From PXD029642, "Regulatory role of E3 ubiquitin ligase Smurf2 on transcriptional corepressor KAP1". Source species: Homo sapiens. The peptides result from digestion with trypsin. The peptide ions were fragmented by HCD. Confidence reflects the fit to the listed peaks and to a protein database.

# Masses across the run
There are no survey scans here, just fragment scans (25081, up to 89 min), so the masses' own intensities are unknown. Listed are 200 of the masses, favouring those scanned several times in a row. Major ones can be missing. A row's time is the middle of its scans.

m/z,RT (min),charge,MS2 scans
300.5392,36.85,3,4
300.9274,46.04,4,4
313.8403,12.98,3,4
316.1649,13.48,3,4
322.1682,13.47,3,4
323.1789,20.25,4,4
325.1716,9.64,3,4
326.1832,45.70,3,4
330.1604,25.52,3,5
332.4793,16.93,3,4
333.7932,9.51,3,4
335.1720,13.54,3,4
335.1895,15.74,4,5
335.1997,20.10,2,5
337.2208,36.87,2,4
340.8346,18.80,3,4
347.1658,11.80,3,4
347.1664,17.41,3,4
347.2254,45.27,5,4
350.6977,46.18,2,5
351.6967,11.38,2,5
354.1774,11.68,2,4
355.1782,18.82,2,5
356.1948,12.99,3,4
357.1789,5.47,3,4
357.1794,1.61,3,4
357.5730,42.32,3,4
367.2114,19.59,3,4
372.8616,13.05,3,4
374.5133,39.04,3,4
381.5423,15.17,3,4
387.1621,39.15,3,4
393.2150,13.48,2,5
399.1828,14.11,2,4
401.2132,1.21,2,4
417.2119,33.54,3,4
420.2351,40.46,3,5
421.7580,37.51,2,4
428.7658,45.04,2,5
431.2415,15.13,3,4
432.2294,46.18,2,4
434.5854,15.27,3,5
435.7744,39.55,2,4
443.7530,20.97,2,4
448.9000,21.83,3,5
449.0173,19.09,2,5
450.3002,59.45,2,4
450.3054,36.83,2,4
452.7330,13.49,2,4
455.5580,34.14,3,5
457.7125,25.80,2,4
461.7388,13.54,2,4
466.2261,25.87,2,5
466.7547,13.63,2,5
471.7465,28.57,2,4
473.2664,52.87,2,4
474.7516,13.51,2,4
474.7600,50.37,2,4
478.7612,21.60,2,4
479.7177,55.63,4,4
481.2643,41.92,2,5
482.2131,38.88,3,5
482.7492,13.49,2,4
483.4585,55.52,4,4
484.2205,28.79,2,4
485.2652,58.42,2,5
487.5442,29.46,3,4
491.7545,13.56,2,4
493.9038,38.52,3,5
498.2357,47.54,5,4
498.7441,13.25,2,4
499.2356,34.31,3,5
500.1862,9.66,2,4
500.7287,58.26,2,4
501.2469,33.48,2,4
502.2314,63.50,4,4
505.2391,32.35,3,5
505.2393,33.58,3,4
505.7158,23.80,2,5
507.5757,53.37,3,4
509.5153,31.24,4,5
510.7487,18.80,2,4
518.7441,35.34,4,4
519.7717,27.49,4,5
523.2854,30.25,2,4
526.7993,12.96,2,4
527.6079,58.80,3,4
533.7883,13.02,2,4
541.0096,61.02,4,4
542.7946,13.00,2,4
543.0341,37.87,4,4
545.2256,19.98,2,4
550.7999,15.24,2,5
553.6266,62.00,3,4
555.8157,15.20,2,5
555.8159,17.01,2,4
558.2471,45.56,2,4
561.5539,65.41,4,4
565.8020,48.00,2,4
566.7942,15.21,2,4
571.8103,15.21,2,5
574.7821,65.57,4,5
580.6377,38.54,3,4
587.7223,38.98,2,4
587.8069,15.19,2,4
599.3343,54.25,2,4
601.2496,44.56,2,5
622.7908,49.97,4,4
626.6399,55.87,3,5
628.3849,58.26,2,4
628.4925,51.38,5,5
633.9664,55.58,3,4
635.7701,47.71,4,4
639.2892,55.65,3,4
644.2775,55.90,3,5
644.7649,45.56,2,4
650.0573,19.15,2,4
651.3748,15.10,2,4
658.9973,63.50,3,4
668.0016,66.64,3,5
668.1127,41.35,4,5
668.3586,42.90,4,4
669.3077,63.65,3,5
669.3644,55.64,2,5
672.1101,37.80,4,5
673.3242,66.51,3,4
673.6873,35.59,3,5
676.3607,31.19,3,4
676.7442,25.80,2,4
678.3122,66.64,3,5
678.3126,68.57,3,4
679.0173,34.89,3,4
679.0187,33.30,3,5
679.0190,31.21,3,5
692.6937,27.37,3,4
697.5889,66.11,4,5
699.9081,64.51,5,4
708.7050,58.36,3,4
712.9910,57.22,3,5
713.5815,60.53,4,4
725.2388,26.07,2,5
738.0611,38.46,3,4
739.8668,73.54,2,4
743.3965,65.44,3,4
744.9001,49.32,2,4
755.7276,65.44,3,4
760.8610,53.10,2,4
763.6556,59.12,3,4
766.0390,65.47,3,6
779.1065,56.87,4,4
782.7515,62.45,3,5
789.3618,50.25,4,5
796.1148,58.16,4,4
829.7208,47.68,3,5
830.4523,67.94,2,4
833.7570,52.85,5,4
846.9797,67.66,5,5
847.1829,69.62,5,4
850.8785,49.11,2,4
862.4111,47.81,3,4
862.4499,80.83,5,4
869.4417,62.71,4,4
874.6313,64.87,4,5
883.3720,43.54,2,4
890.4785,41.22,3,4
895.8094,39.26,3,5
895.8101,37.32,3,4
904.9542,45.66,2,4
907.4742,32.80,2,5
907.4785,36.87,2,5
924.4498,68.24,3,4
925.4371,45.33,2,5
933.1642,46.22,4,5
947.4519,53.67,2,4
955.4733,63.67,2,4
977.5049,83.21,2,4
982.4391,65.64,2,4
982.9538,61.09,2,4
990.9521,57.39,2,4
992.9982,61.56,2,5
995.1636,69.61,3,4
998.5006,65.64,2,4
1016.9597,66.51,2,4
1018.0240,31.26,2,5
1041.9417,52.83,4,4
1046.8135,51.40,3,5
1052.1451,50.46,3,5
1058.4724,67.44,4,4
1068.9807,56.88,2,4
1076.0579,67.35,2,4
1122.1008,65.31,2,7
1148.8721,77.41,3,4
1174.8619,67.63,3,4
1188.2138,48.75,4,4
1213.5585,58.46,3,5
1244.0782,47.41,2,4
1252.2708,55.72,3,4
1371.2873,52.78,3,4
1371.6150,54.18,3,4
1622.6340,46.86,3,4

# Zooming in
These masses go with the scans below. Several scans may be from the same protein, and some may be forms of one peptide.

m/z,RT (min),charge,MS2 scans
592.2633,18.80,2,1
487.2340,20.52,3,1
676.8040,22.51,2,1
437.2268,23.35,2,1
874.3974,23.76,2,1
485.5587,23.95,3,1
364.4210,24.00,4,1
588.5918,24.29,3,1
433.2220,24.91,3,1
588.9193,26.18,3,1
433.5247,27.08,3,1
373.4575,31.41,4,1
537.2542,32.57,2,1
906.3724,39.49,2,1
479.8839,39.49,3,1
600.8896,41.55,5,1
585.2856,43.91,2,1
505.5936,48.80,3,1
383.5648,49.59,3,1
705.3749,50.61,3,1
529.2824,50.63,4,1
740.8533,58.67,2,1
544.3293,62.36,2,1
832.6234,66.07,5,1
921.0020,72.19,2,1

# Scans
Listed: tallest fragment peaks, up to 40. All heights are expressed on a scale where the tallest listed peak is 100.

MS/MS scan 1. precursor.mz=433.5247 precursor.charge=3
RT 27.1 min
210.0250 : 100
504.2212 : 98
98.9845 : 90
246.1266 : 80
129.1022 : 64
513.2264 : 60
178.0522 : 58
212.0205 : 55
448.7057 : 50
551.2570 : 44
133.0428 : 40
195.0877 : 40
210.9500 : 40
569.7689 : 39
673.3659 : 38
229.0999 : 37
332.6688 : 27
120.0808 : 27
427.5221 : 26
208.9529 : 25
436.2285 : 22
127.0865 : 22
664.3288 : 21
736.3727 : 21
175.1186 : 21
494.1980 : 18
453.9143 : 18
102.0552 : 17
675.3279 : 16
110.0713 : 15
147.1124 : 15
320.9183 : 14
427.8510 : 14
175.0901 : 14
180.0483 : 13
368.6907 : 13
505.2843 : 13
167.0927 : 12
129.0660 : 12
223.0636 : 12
Likeliest peptide: C[+57.0215]LEC[+57.0215]GKDFNR [99%]
Peak labels: 102.0552 is imm. E | 120.0808 is imm. F | 133.0428 is a1 | 175.1186 is y1 | 246.1266 is a2 | 368.6907 is y6++ | 427.5221 is parent-H2O+++ | 427.8510 is parent-NH3+++ | 436.2285 is y3 | 448.7057 is y7++ | 504.2212 is y8-H2O++ | 513.2264 is y8++ | 551.2570 is y4 | 569.7689 is y9++ | 736.3727 is y6

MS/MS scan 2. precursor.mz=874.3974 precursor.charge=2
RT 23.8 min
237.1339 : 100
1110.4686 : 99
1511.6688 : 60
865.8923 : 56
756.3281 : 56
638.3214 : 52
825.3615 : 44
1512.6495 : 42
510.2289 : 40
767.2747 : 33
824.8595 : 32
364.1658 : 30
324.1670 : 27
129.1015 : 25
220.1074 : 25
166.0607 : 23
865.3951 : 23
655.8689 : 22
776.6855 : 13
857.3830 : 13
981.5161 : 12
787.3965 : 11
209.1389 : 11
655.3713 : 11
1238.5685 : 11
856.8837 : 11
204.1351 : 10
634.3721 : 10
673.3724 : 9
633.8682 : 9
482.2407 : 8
Likeliest peptide: VHSGEKPFVC[+57.0215]NEC[+57.0215]GK [99%]
Peak labels: 129.1015 is y1-H2O | 204.1351 is y2 | 209.1389 is a2 | 237.1339 is b2 | 324.1670 is b3 | 364.1658 is y3 | 510.2289 is b5 | 638.3214 is b6 | 756.3281 is y13++ | 767.2747 is y6 | 824.8595 is y14++ | 825.3615 is y14++ 13C | 865.3951 is parent-H2O++ | 865.8923 is parent-NH3++ | 981.5161 is b9 | 1110.4686 is y9 | 1238.5685 is y10 | 1511.6688 is y13

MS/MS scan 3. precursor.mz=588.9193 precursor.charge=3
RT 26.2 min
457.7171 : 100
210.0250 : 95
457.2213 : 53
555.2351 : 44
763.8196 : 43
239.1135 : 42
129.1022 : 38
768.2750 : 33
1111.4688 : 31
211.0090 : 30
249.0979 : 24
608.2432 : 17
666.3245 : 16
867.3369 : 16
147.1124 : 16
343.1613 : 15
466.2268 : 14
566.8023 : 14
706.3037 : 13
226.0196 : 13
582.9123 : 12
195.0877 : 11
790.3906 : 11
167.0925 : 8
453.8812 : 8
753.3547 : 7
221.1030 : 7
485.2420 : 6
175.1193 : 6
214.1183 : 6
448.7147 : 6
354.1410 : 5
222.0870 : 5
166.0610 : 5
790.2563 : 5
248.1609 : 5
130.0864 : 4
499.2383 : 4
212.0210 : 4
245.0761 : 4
Likeliest peptide: THN[+0.9840]GDKPFVC[+57.0215]SEC[+57.0215]GR [99%]
Peak labels: 175.1193 is y1 | 221.1030 is b2-H2O | 239.1135 is b2 | 354.1410 is b3 | 499.2383 is b9++ | 555.2351 is y14+++ | 582.9123 is parent-H2O+++ | 608.2432 is y5 | 706.3037 is y12++ | 763.8196 is y13++ | 768.2750 is y6 | 867.3369 is y7 | 1111.4688 is y9

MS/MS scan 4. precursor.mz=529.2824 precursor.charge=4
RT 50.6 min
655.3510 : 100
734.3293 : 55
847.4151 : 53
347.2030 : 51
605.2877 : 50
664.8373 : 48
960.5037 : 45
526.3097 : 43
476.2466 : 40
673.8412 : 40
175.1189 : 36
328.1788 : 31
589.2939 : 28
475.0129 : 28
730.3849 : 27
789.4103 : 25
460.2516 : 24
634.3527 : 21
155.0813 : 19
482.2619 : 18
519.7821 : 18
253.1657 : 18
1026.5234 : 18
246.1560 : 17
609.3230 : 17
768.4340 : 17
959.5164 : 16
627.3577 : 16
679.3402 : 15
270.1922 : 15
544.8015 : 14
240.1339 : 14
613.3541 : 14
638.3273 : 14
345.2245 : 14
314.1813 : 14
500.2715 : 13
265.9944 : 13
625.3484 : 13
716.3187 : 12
Likeliest peptide: IRQQEIEEKLIEEETAR [99%]
Peak labels: 175.1189 is y1 | 246.1560 is y2 | 253.1657 is b2-NH3 | 270.1922 is b2 | 328.1788 is b5++ | 347.2030 is y3 | 476.2466 is y4 | 500.2715 is internal IEEK | 526.3097 is b4 | 544.8015 is y9++ | 605.2877 is y5 | 609.3230 is y10++ | 625.3484 is b10-H2O++ | 627.3577 is a5 | 634.3527 is b10++ | 638.3273 is b5-NH3 | 655.3510 is b5 | 664.8373 is y11-H2O++ | 673.8412 is y11++ | 716.3187 is y6-H2O | 730.3849 is y12++ | 734.3293 is y6 | 768.4340 is b6 | 847.4151 is y7 | 960.5037 is y8 | 1026.5234 is b8

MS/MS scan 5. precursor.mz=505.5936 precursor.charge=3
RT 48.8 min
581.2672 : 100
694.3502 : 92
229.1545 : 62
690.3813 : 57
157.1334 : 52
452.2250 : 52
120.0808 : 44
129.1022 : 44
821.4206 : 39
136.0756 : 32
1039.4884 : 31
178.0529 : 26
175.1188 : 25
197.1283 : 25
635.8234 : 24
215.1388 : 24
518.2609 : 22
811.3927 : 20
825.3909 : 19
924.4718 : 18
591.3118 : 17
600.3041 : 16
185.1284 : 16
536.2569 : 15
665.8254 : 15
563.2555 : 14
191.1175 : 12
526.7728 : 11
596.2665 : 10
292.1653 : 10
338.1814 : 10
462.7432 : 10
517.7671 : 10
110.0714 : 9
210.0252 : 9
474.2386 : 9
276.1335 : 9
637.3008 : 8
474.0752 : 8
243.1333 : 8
Likeliest peptide: ALYKDVMLENYR [99%]
Peak labels: 136.0756 is imm. Y | 157.1334 is a2 | 175.1188 is y1 | 185.1284 is b2 | 215.1388 is internal LE-CO | 243.1333 is internal LE | 292.1653 is internal YK | 338.1814 is y2 | 452.2250 is y3 | 474.2386 is internal KDVM | 563.2555 is y4-H2O | 581.2672 is y4 | 591.3118 is b5 | 665.8254 is y10++ | 690.3813 is b6 | 694.3502 is y5 | 821.4206 is b7 | 825.3909 is y6 | 1039.4884 is y8

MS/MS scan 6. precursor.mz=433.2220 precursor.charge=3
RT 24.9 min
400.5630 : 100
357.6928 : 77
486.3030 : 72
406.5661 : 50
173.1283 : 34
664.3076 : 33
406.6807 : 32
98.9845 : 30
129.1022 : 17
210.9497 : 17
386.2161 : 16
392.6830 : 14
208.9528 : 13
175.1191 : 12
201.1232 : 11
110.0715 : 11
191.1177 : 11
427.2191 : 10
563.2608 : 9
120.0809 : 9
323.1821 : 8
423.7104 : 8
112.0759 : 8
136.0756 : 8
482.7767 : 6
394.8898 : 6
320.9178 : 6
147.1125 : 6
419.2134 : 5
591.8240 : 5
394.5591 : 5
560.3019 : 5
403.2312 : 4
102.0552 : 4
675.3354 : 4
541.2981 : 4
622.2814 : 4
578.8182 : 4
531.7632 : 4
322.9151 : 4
Likeliest peptide: AFNRRS[+79.9663]PLTR [30%]
Peak labels: 120.0809 is imm. F | 175.1191 is y1 | 191.1177 is a2 | 323.1821 is b5++ | 357.6928 is b6-H3PO4++ | 400.5630 is parent-H3PO4+++ | 406.6807 is b6++ | 427.2191 is parent-H2O+++ | 486.3030 is y4 | 531.7632 is y8-NH3++

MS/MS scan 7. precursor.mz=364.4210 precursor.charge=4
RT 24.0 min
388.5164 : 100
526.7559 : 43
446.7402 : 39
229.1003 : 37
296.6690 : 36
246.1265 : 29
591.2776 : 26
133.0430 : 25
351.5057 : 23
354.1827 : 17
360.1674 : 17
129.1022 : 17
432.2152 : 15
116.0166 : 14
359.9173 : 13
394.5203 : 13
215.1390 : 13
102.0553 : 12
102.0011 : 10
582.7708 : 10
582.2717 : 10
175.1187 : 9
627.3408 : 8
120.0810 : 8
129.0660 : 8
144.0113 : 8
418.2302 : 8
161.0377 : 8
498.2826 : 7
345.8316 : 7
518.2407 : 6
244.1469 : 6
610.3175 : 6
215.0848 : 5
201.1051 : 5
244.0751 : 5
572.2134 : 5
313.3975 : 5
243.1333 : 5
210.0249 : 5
Relative to scan 1, the neutral mass is about 156.10 Da heavier. Recurring here: that scan's y1. Moved by the same mass, divided by the ion's charge: scan 1's y6++ to 446.7402 (y7++ here), y7++ to 526.7559 (y8++ here), y8++ to 591.2776 (y9++ here).
Likeliest peptide: C[+57.0215]LEC[+57.0215]GKDFNRR [99%]
Peak labels: 102.0553 is imm. E | 120.0810 is imm. F | 133.0430 is a1 | 175.1187 is y1 | 215.1390 is internal LE-CO | 243.1333 is internal LE | 246.1265 is a2 | 296.6690 is y4++ | 351.5057 is y8+++ | 354.1827 is y5++ | 359.9173 is parent-H2O++++ | 360.1674 is parent-NH3++++ | 394.5203 is y9+++ | 418.2302 is y6++ | 432.2152 is y10+++ | 446.7402 is y7++ | 518.2407 is y8-NH3++ | 526.7559 is y8++ | 582.2717 is y9-H2O++ | 582.7708 is y9-H2O++ 13C | 591.2776 is y9++

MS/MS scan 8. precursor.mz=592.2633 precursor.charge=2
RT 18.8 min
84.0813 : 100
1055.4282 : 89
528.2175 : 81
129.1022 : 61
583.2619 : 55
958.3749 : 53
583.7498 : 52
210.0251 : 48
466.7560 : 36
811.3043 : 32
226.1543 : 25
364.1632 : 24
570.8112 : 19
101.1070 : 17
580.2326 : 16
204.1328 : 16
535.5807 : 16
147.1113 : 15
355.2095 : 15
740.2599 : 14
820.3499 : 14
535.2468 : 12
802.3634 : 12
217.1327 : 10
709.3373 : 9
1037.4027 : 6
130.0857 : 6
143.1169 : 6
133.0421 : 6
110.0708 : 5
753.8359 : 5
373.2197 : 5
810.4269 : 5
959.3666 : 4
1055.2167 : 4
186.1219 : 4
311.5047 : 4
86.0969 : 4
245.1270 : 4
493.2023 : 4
Likeliest peptide: KPFAC[+57.0215]SEC[+57.0215]GK [99%]
Peak labels: 84.0813 is imm. K-NH3 | 101.1070 is a1 | 129.1022 is y1-H2O | 130.0857 is y1-NH3 | 133.0421 is imm. C(cam) | 147.1113 is y1 | 186.1219 is y2-H2O | 204.1328 is y2 | 217.1327 is internal PF-CO | 226.1543 is b2 | 245.1270 is internal PF | 355.2095 is b3-H2O | 364.1632 is y3 | 373.2197 is b3 | 493.2023 is y4 | 528.2175 is y9++ | 580.2326 is y5 | 583.2619 is parent-H2O++ | 583.7498 is parent-NH3++ | 740.2599 is y6 | 802.3634 is b7-H2O | 811.3043 is y7 | 820.3499 is b7 | 958.3749 is y8 | 1037.4027 is b9 | 1055.4282 is y9

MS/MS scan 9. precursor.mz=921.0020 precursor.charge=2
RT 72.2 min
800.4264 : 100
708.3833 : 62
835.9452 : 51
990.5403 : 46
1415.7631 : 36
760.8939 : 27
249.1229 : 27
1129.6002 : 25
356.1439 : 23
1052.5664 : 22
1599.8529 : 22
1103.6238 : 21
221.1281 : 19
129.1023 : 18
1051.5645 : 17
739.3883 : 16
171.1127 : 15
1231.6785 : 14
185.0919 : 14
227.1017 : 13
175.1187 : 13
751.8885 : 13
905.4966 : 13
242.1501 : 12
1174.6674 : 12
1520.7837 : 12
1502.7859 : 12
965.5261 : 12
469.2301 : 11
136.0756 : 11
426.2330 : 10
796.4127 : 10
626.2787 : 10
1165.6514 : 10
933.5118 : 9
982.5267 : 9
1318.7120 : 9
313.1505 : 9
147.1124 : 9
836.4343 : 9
Likeliest peptide: AVAPSPSGAIGGLLEQFAR [99%]
Peak labels: 171.1127 is b2 | 175.1187 is y1 | 185.0919 is internal PS | 242.1501 is b3 | 313.1505 is internal PSGA | 426.2330 is b5 | 708.3833 is y14++ | 751.8885 is y15++ | 800.4264 is y16++ | 835.9452 is y17++ | 933.5118 is y8 | 990.5403 is y9 | 1103.6238 is y10 | 1174.6674 is y11 | 1231.6785 is y12 | 1318.7120 is y13 | 1415.7631 is y14 | 1502.7859 is y15 | 1599.8529 is y16

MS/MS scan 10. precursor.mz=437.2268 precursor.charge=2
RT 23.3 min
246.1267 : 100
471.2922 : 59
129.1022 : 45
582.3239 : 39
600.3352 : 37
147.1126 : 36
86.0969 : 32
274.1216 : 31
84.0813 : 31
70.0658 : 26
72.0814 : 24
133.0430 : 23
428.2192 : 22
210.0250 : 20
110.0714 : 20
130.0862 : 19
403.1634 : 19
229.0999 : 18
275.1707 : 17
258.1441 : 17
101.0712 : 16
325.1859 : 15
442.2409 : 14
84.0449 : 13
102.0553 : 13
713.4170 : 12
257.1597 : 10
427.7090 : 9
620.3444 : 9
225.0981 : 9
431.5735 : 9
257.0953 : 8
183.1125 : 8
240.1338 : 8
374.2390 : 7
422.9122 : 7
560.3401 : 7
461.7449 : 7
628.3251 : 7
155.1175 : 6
Likeliest peptide: C[+57.0215]LEPVQK [99%]
Peak labels: 70.0658 is imm. P | 72.0814 is imm. V | 84.0449 is imm. E-H2O | 84.0813 is imm. K-NH3 | 86.0969 is imm. L/I | 101.0712 is imm. Q | 102.0553 is imm. E | 129.1022 is y1-H2O | 130.0862 is y1-NH3 | 133.0430 is a1 | 147.1126 is y1 | 246.1267 is a2 | 257.1597 is y2-H2O | 258.1441 is y2-NH3 | 274.1216 is b2 | 275.1707 is y2 | 325.1859 is internal PVQ | 374.2390 is y3 | 403.1634 is b3 | 428.2192 is parent-H2O++ | 471.2922 is y4 | 582.3239 is y5-H2O | 600.3352 is y5 | 713.4170 is y6

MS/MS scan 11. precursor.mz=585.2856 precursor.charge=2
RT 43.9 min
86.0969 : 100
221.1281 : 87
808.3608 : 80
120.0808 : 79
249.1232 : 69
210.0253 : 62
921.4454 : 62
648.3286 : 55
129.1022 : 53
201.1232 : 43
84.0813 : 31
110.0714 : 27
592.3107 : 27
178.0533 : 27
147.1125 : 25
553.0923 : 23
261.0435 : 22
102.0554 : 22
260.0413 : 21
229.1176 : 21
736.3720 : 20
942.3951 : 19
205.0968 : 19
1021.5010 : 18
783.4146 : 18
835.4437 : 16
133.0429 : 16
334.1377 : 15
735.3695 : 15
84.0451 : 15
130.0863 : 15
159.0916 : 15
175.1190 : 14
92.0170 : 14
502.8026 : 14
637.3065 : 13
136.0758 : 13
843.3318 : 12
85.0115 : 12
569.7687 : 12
Likeliest peptide: TFIC[+57.0215]GSDLTR [90%]
Peak labels: 86.0969 is imm. L/I | 120.0808 is imm. F | 133.0429 is imm. C(cam) | 175.1190 is y1 | 201.1232 is internal DL-CO | 221.1281 is a2 | 229.1176 is internal DL | 249.1232 is b2 | 648.3286 is y6 | 808.3608 is y7 | 921.4454 is y8

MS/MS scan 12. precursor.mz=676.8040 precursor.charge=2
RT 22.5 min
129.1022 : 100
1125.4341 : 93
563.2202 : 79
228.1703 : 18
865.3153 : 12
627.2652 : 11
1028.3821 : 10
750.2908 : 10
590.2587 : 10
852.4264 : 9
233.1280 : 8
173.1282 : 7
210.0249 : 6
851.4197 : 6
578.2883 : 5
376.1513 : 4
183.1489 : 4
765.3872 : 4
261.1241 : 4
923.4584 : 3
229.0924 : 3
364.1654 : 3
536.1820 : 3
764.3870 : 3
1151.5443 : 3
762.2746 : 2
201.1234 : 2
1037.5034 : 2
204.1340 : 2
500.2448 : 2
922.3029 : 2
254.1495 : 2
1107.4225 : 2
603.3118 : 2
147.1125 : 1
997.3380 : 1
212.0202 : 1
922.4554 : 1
Likeliest peptide: VKPYDC[+57.0215]PEC[+57.0215]GK [99%]
Peak labels: 129.1022 is y1-H2O | 147.1125 is y1 | 204.1340 is y2 | 228.1703 is b2 | 233.1280 is internal PY-CO | 261.1241 is internal PY | 364.1654 is y3 | 376.1513 is internal PYD | 536.1820 is internal PYDC[+57.0215] | 563.2202 is y9++ | 590.2587 is y5 | 603.3118 is b5 | 627.2652 is y10++ | 750.2908 is y6 | 762.2746 is internal PYDC[+57.0215]PE | 865.3153 is y7 | 1028.3821 is y8 | 1107.4225 is y9-H2O | 1125.4341 is y9
Likely interfering peptide: SINNASSVSTSQR (2+, m/z 675.84): 201.1234 is b2 | 500.2448 is b5 | 578.2883 is y5 | 764.3870 is y7 | 851.4197 is y8 | 922.4554 is y9

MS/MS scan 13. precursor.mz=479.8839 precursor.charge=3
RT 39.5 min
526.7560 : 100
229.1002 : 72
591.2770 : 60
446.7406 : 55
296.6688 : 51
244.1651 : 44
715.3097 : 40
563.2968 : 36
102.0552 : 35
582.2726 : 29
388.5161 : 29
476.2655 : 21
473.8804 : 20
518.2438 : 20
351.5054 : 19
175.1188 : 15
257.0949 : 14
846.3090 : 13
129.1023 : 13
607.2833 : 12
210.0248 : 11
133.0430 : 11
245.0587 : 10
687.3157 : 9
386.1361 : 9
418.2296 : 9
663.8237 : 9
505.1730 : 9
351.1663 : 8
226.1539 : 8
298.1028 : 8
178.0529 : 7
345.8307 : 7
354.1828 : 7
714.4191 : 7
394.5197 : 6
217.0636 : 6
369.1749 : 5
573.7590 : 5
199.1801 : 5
Compared with scan 7, this peptide measures about 17.03 Da lighter. The peaks in common include that scan's y4++, y5++, y6++, y7++, y8++, y8+++, y9++ and y9+++.
Likeliest peptide: C[+39.9949]LEC[+57.0215]GKDFNRR [75%]
Peak labels: 102.0552 is imm. E | 133.0430 is imm. C(cam) | 175.1188 is y1 | 229.1002 is a2 | 257.0949 is b2 | 296.6688 is y4++ | 351.5054 is y8+++ | 354.1828 is y5++ | 386.1361 is b3 | 394.5197 is y9+++ | 418.2296 is y6++ | 446.7406 is y7++ | 473.8804 is parent-H2O+++ | 518.2438 is y8-NH3++ | 526.7560 is y8++ | 582.2726 is y9-H2O++ | 591.2770 is y9++ | 846.3090 is b7

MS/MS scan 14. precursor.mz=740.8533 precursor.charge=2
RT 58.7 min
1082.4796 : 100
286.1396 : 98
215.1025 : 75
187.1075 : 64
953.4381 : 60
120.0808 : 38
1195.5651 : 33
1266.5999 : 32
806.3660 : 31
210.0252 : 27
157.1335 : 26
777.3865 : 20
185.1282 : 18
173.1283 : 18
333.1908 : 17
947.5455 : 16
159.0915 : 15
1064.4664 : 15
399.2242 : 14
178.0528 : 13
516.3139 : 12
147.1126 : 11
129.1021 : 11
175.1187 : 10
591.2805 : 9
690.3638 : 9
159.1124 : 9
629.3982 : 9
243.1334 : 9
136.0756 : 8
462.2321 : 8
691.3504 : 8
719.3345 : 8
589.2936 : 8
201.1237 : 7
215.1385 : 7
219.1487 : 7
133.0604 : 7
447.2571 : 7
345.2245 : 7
Likeliest peptide: DVAIEFSQEEWK [99%]
Peak labels: 120.0808 is imm. F | 129.1021 is y1-H2O | 147.1126 is y1 | 157.1335 is internal AI-CO | 159.0915 is imm. W | 185.1282 is internal AI | 187.1075 is a2 | 215.1025 is b2 | 215.1385 is internal IE-CO | 243.1334 is internal IE | 286.1396 is b3 | 333.1908 is y2 | 399.2242 is b4 | 462.2321 is y3 | 591.2805 is y4 | 719.3345 is y5 | 806.3660 is y6 | 953.4381 is y7 | 1064.4664 is y8-H2O | 1082.4796 is y8 | 1195.5651 is y9 | 1266.5999 is y10

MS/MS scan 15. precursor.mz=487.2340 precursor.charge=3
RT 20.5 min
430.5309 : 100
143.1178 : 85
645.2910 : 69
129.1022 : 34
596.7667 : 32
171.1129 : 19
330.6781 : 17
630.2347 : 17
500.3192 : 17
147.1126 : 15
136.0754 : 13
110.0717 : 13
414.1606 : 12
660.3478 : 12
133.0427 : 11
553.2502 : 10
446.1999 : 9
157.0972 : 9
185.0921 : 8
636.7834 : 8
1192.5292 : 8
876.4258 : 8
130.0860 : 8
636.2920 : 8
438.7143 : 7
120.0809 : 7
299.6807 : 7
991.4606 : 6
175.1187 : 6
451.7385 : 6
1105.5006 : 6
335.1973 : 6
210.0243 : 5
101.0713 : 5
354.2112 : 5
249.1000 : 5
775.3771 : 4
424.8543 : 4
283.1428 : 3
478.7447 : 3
Likeliest peptide: GLPSNDTDC[+57.0215]PQKK [99%]
Peak labels: 101.0713 is imm. Q | 129.1022 is y1-H2O | 130.0860 is y1-NH3 | 133.0427 is imm. C(cam) | 143.1178 is a2 | 147.1126 is y1 | 157.0972 is internal PS-CO | 171.1129 is b2 | 185.0921 is internal PS | 330.6781 is y5++ | 354.2112 is internal PQK | 414.1606 is internal PSND | 430.5309 is y11+++ | 438.7143 is y7++ | 500.3192 is y4 | 553.2502 is y9++ | 596.7667 is y10++ | 630.2347 is internal PSNDTD | 636.2920 is y11-H2O++ | 636.7834 is y11-NH3++ | 645.2910 is y11++ | 660.3478 is y5 | 775.3771 is y6 | 876.4258 is y7 | 991.4606 is y8 | 1105.5006 is y9 | 1192.5292 is y10

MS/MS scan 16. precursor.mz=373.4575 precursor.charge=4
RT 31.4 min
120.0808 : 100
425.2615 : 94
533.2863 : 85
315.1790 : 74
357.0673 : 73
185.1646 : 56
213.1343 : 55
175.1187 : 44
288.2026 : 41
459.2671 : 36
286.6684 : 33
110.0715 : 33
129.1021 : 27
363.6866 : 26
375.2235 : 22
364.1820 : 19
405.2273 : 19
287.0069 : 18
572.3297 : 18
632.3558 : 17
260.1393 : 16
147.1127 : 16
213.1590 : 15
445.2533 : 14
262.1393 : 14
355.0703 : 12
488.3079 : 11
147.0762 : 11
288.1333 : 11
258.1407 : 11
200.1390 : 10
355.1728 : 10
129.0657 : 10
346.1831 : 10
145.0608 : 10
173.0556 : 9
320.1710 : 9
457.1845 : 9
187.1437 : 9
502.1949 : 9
Likeliest peptide: SSNLTVHQVIHAGK [60%]
Peak labels: 110.0715 is imm. H | 129.1021 is y1-H2O | 147.0762 is a2 | 147.1127 is y1 | 258.1407 is y3-NH3 | 445.2533 is y8++

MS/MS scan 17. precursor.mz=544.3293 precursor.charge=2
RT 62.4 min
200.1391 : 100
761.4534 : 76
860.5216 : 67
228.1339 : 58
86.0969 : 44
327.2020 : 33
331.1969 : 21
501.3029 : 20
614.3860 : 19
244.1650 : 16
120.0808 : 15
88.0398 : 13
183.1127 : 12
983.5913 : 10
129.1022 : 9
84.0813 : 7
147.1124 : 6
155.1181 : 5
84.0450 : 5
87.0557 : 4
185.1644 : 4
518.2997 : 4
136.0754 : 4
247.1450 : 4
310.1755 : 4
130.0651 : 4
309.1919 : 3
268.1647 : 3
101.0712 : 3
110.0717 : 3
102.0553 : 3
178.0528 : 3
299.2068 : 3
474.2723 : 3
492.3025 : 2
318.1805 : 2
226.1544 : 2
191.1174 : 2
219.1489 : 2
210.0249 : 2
Likeliest peptide: NLVFLGISPK [99%]
Peak labels: 84.0813 is imm. K-NH3 | 86.0969 is imm. L/I | 87.0557 is a1 | 120.0808 is imm. F | 129.1022 is y1-H2O | 147.1124 is y1 | 200.1391 is a2 | 219.1489 is internal VF-CO | 226.1544 is y2-H2O | 228.1339 is b2 | 244.1650 is y2 | 247.1450 is internal VF | 299.2068 is a3 | 309.1919 is b3-H2O | 310.1755 is b3-NH3 | 318.1805 is internal FLG | 327.2020 is b3 | 331.1969 is y3 | 474.2723 is b4 | 501.3029 is y5 | 614.3860 is y6 | 761.4534 is y7 | 860.5216 is y8

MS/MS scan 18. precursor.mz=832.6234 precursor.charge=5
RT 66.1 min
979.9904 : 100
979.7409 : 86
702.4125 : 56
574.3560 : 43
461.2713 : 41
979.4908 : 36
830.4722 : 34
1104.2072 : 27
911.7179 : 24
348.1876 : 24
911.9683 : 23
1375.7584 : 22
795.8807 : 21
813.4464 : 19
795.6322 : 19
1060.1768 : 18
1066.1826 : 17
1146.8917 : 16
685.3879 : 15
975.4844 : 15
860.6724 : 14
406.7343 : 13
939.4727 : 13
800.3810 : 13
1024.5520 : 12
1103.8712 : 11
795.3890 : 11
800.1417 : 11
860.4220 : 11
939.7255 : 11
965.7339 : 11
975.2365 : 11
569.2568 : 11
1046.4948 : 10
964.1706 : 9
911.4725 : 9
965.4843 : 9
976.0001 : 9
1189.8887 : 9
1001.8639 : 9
Likeliest peptide: ELGSQGGHFNQLVFTHEDLPTLSHHPSFTLQQIINSK via the M+2 peak [55%]
Peak labels: 348.1876 is y3 | 406.7343 is y7-H2O++ | 461.2713 is y4 | 569.2568 is b11-H2O++ | 574.3560 is y5 | 685.3879 is y6-NH3 | 702.4125 is y6 | 813.4464 is y7-NH3 | 830.4722 is y7 | 1024.5520 is y18++ | 1046.4948 is b19-H2O++ | 1375.7584 is y12

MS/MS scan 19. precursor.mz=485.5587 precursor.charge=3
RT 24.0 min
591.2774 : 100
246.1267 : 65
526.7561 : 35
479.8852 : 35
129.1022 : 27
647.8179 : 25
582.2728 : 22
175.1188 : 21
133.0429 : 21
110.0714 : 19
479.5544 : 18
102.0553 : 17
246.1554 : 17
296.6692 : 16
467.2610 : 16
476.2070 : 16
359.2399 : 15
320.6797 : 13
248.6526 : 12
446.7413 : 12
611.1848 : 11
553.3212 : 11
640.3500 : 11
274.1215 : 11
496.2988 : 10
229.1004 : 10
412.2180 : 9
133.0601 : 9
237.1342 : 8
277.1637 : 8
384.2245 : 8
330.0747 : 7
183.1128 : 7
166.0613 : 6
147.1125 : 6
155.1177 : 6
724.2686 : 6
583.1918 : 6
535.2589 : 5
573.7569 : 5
Same neutral mass as scan 7, in a different charge state and at about the same time. Shared peaks include that scan's y1, y4++, y7++, y8++ and y9++.
Likeliest peptide: C[+57.0215]LEC[+57.0215]GKDFNRR [99%]
Peak labels: 102.0553 is imm. E | 133.0429 is a1 | 175.1188 is y1 | 246.1267 is a2 | 274.1215 is b2 | 296.6692 is y4++ | 446.7413 is y7++ | 479.5544 is parent-H2O+++ | 479.8852 is parent-NH3+++ | 526.7561 is y8++ | 582.2728 is y9-H2O++ | 591.2774 is y9++ | 647.8179 is y10++

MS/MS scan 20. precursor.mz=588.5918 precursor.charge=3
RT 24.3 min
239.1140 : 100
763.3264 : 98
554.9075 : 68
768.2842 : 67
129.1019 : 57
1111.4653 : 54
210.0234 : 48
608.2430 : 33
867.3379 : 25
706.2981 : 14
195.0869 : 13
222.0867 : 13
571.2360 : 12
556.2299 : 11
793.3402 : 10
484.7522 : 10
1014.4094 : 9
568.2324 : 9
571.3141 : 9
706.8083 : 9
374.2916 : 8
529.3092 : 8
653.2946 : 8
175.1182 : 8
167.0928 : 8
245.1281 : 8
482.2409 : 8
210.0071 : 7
Compared with scan 3, the neutral mass is about 0.98 Da lighter. The peaks in common include scan 3's b2, y1, y5, y6, y7, y9 and y12++. Shifted by that mass, divided by the ion's charge: scan 3's y13++ to 763.3264, y14+++ to 554.9075.
Likeliest peptide: THNGDKPFVC[+57.0215]SEC[+57.0215]GR [99%]
Peak labels: 175.1182 is y1 | 239.1140 is b2 | 245.1281 is internal PF | 554.9075 is y14+++ | 556.2299 is y9++ | 608.2430 is y5 | 653.2946 is b6 | 706.2981 is y12++ | 763.3264 is y13++ | 768.2842 is y6 | 867.3379 is y7 | 1014.4094 is y8 | 1111.4653 is y9

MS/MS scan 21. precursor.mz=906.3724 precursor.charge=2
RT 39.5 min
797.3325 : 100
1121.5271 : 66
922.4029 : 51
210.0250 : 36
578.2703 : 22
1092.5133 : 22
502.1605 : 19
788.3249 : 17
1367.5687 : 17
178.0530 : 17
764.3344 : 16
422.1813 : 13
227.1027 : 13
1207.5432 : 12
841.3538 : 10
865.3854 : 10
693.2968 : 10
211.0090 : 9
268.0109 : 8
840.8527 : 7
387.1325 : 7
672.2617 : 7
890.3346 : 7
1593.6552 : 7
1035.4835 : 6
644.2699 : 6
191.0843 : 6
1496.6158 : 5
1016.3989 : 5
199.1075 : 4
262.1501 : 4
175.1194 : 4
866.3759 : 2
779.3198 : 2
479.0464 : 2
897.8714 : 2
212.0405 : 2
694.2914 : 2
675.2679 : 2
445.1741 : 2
Likeliest peptide: MSPEC[+57.0215]DGLGTADGVC[+57.0215]SR [99%]
Peak labels: 175.1194 is y1 | 191.0843 is a2 | 199.1075 is internal PE-CO | 227.1027 is internal PE | 262.1501 is y2 | 387.1325 is internal PEC[+57.0215] | 422.1813 is y3 | 445.1741 is b4 | 502.1605 is internal PEC[+57.0215]D | 578.2703 is y5 | 672.2617 is internal PEC[+57.0215]DGL | 693.2968 is y6 | 764.3344 is y7 | 788.3249 is y15-H2O++ | 797.3325 is y15++ | 840.8527 is y16++ | 841.3538 is y16++ 13C | 865.3854 is y8 | 890.3346 is b8 | 922.4029 is y9 | 1035.4835 is y10 | 1092.5133 is y11 | 1207.5432 is y12 | 1367.5687 is y13 | 1496.6158 is y14 | 1593.6552 is y15

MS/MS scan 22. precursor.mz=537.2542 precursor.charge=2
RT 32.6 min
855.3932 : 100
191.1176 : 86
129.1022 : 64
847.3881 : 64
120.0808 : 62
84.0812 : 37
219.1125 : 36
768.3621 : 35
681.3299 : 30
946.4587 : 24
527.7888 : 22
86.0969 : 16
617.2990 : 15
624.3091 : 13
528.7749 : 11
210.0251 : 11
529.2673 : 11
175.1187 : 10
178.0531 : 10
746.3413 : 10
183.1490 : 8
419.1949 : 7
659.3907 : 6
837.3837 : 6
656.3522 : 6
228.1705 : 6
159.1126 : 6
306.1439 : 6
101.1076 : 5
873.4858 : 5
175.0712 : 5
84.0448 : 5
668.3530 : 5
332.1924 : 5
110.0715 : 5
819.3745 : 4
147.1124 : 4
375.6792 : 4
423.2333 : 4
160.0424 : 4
Likeliest peptide: AFSSGSNFTR [99%]
Peak labels: 120.0808 is imm. F | 175.0712 is internal SS | 175.1187 is y1 | 191.1176 is a2 | 219.1125 is b2 | 306.1439 is b3 | 375.6792 is y7-H2O++ | 419.1949 is y8-H2O++ | 423.2333 is y3 | 624.3091 is y5 | 681.3299 is y6 | 768.3621 is y7 | 837.3837 is y8-H2O | 855.3932 is y8

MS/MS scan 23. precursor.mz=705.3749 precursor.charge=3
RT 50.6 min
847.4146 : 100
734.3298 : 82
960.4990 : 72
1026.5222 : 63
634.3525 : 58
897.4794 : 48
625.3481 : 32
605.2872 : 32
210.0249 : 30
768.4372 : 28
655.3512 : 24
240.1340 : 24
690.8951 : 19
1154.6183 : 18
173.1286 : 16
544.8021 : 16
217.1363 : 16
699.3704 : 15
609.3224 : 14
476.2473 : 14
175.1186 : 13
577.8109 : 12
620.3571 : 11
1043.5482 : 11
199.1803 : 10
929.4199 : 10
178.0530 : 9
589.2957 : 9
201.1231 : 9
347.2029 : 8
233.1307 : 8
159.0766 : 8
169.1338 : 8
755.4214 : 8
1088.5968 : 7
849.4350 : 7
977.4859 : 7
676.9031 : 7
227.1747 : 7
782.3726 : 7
The same neutral mass as scan 4, in a different charge state and at about the same time. Recurring here: scan 4's y3, y4, y5, y6, y7, y8, y9++ and y10++.
Likeliest peptide: IRQQEIEEKLIEEETAR [99%]
Peak labels: 175.1186 is y1 | 199.1803 is internal LI-CO | 227.1747 is internal LI | 347.2029 is y3 | 476.2473 is y4 | 544.8021 is y9++ | 577.8109 is b9++ | 605.2872 is y5 | 609.3224 is y10++ | 625.3481 is b10-H2O++ | 634.3525 is b10++ | 655.3512 is b5 | 690.8951 is b11++ | 699.3704 is parent-H2O+++ | 734.3298 is y6 | 755.4214 is b12++ | 768.4372 is b6 | 847.4146 is y7 | 897.4794 is b7 | 960.4990 is y8 | 1026.5222 is b8 | 1088.5968 is y9 | 1154.6183 is b9

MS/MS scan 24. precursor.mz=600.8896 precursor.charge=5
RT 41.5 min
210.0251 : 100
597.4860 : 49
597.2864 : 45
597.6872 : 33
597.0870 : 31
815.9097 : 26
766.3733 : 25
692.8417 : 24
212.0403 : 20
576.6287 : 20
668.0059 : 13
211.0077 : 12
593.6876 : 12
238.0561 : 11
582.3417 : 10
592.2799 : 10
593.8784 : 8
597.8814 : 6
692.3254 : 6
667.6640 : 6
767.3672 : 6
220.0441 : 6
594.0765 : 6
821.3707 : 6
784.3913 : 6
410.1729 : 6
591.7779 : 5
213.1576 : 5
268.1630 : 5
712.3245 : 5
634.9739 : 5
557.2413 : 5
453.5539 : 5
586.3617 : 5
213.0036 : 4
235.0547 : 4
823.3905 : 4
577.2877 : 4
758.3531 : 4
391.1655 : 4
Likeliest peptide: HGSQFATHEIIHTIEKPYEC[+57.0215]KEC[+57.0215]GK via the M+1 peak [35%]
Peak labels: 391.1655 is y6++ | 410.1729 is b4 | 453.5539 is b12+++ | 557.2413 is b5 | 597.0870 is parent-H2O^5 | 597.2864 is parent-H2O^5 13C | 597.4860 is parent-H2O^5 13C2 | 597.6872 is parent-H2O^5 13C3 | 821.3707 is y13++

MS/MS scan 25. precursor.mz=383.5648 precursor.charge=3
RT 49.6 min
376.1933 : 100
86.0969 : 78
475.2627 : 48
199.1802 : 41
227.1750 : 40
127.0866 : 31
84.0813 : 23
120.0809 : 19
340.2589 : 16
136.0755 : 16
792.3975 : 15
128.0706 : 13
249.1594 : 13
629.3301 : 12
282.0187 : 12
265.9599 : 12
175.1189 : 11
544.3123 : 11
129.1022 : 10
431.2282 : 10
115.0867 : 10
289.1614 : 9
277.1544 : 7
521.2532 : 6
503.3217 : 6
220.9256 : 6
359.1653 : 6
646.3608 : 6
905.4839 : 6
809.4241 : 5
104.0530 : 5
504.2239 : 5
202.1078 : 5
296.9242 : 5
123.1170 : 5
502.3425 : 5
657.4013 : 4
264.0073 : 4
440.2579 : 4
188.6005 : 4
Likeliest peptide: RLIYKVSNR [90%]
Peak labels: 84.0813 is imm. K-NH3 | 86.0969 is imm. L/I | 127.0866 is b2-NH3++ | 136.0755 is imm. Y | 175.1189 is y1 | 188.6005 is y3++ | 199.1802 is internal LI-CO | 227.1750 is internal LI | 249.1594 is internal IY-CO | 277.1544 is internal IY | 289.1614 is y2 | 359.1653 is y3-NH3 | 376.1933 is y3 | 440.2579 is y7++ | 475.2627 is y4

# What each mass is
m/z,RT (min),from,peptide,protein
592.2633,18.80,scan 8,KPFAC[+57.0215]SEC[+57.0215]GK,ZNF460
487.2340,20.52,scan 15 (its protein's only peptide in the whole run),GLPSNDTDC[+57.0215]PQKK,ZNF343 (rests on one peptide)
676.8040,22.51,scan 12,VKPYDC[+57.0215]PEC[+57.0215]GK,ZNF460
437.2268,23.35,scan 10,C[+57.0215]LEPVQK,ZNF616
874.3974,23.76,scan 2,VHSGEKPFVC[+57.0215]NEC[+57.0215]GK,ZNF460
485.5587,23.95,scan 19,C[+57.0215]LEC[+57.0215]GKDFNRR,ZNF460
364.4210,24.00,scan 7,C[+57.0215]LEC[+57.0215]GKDFNRR,ZNF460
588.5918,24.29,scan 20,THNGDKPFVC[+57.0215]SEC[+57.0215]GR,ZNF460
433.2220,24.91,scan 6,AFNRRS[+79.9663]PLTR (only a guess),"ZNF460, if the peptide is right"
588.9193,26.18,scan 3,THN[+0.9840]GDKPFVC[+57.0215]SEC[+57.0215]GR,ZNF460
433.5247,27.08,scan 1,C[+57.0215]LEC[+57.0215]GKDFNR,ZNF460
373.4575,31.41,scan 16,SSNLTVHQVIHAGK (uncertain),"ZNF616, if the peptide is right"
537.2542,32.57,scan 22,AFSSGSNFTR,ZNF566
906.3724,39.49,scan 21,MSPEC[+57.0215]DGLGTADGVC[+57.0215]SR,ZNF264
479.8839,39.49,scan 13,C[+39.9949]LEC[+57.0215]GKDFNRR (uncertain),"ZNF460, if the peptide is right"
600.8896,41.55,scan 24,HGSQFATHEIIHTIEKPYEC[+57.0215]KEC[+57.0215]GK via the M+1 peak (only a guess),"ZNF566, if the peptide is right"
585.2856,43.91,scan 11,TFIC[+57.0215]GSDLTR,ZNF566
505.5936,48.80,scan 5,ALYKDVMLENYR,ZNF616 (or a close relative)
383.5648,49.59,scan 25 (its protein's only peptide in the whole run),RLIYKVSNR,IGKV2-30 (rests on one peptide)
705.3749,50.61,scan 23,IRQQEIEEKLIEEETAR,ARGLU1
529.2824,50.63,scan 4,IRQQEIEEKLIEEETAR,ARGLU1
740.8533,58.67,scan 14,DVAIEFSQEEWK,ZNF616 (or a close relative)
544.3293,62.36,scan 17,NLVFLGISPK,ZNF616
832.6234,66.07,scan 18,ELGSQGGHFNQLVFTHEDLPTLSHHPSFTLQQIINSK via the M+2 peak (uncertain),"ZNF566, if the peptide is right"
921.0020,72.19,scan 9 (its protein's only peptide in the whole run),AVAPSPSGAIGGLLEQFAR,MTMR14 (rests on one peptide)

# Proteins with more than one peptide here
- Scans 1, 2, 3, 7, 8, 12, 19 and 20: 6 peptides of Zinc finger protein 460 (ZNF460, Q14592). These scans cover residues 193-203, 226-236, 245-259, 273-287 and 306-315 of its 562 residues. Scans 6 and 13 may belong here too.
- Scans 5, 10, 14 and 17: 4 peptides of Zinc finger protein 616 (ZNF616, Q08AN1). These scans cover residues 11-51 of its 781 residues. 2 of the peptides could also come from a close relative. Scan 16 may belong here too.
- Scans 11 and 22: 2 peptides of Zinc finger protein 566 (ZNF566, Q969W8). These scans cover residues 235-244 and 263-272 of its 418 residues. Scans 18 and 24 may belong here too.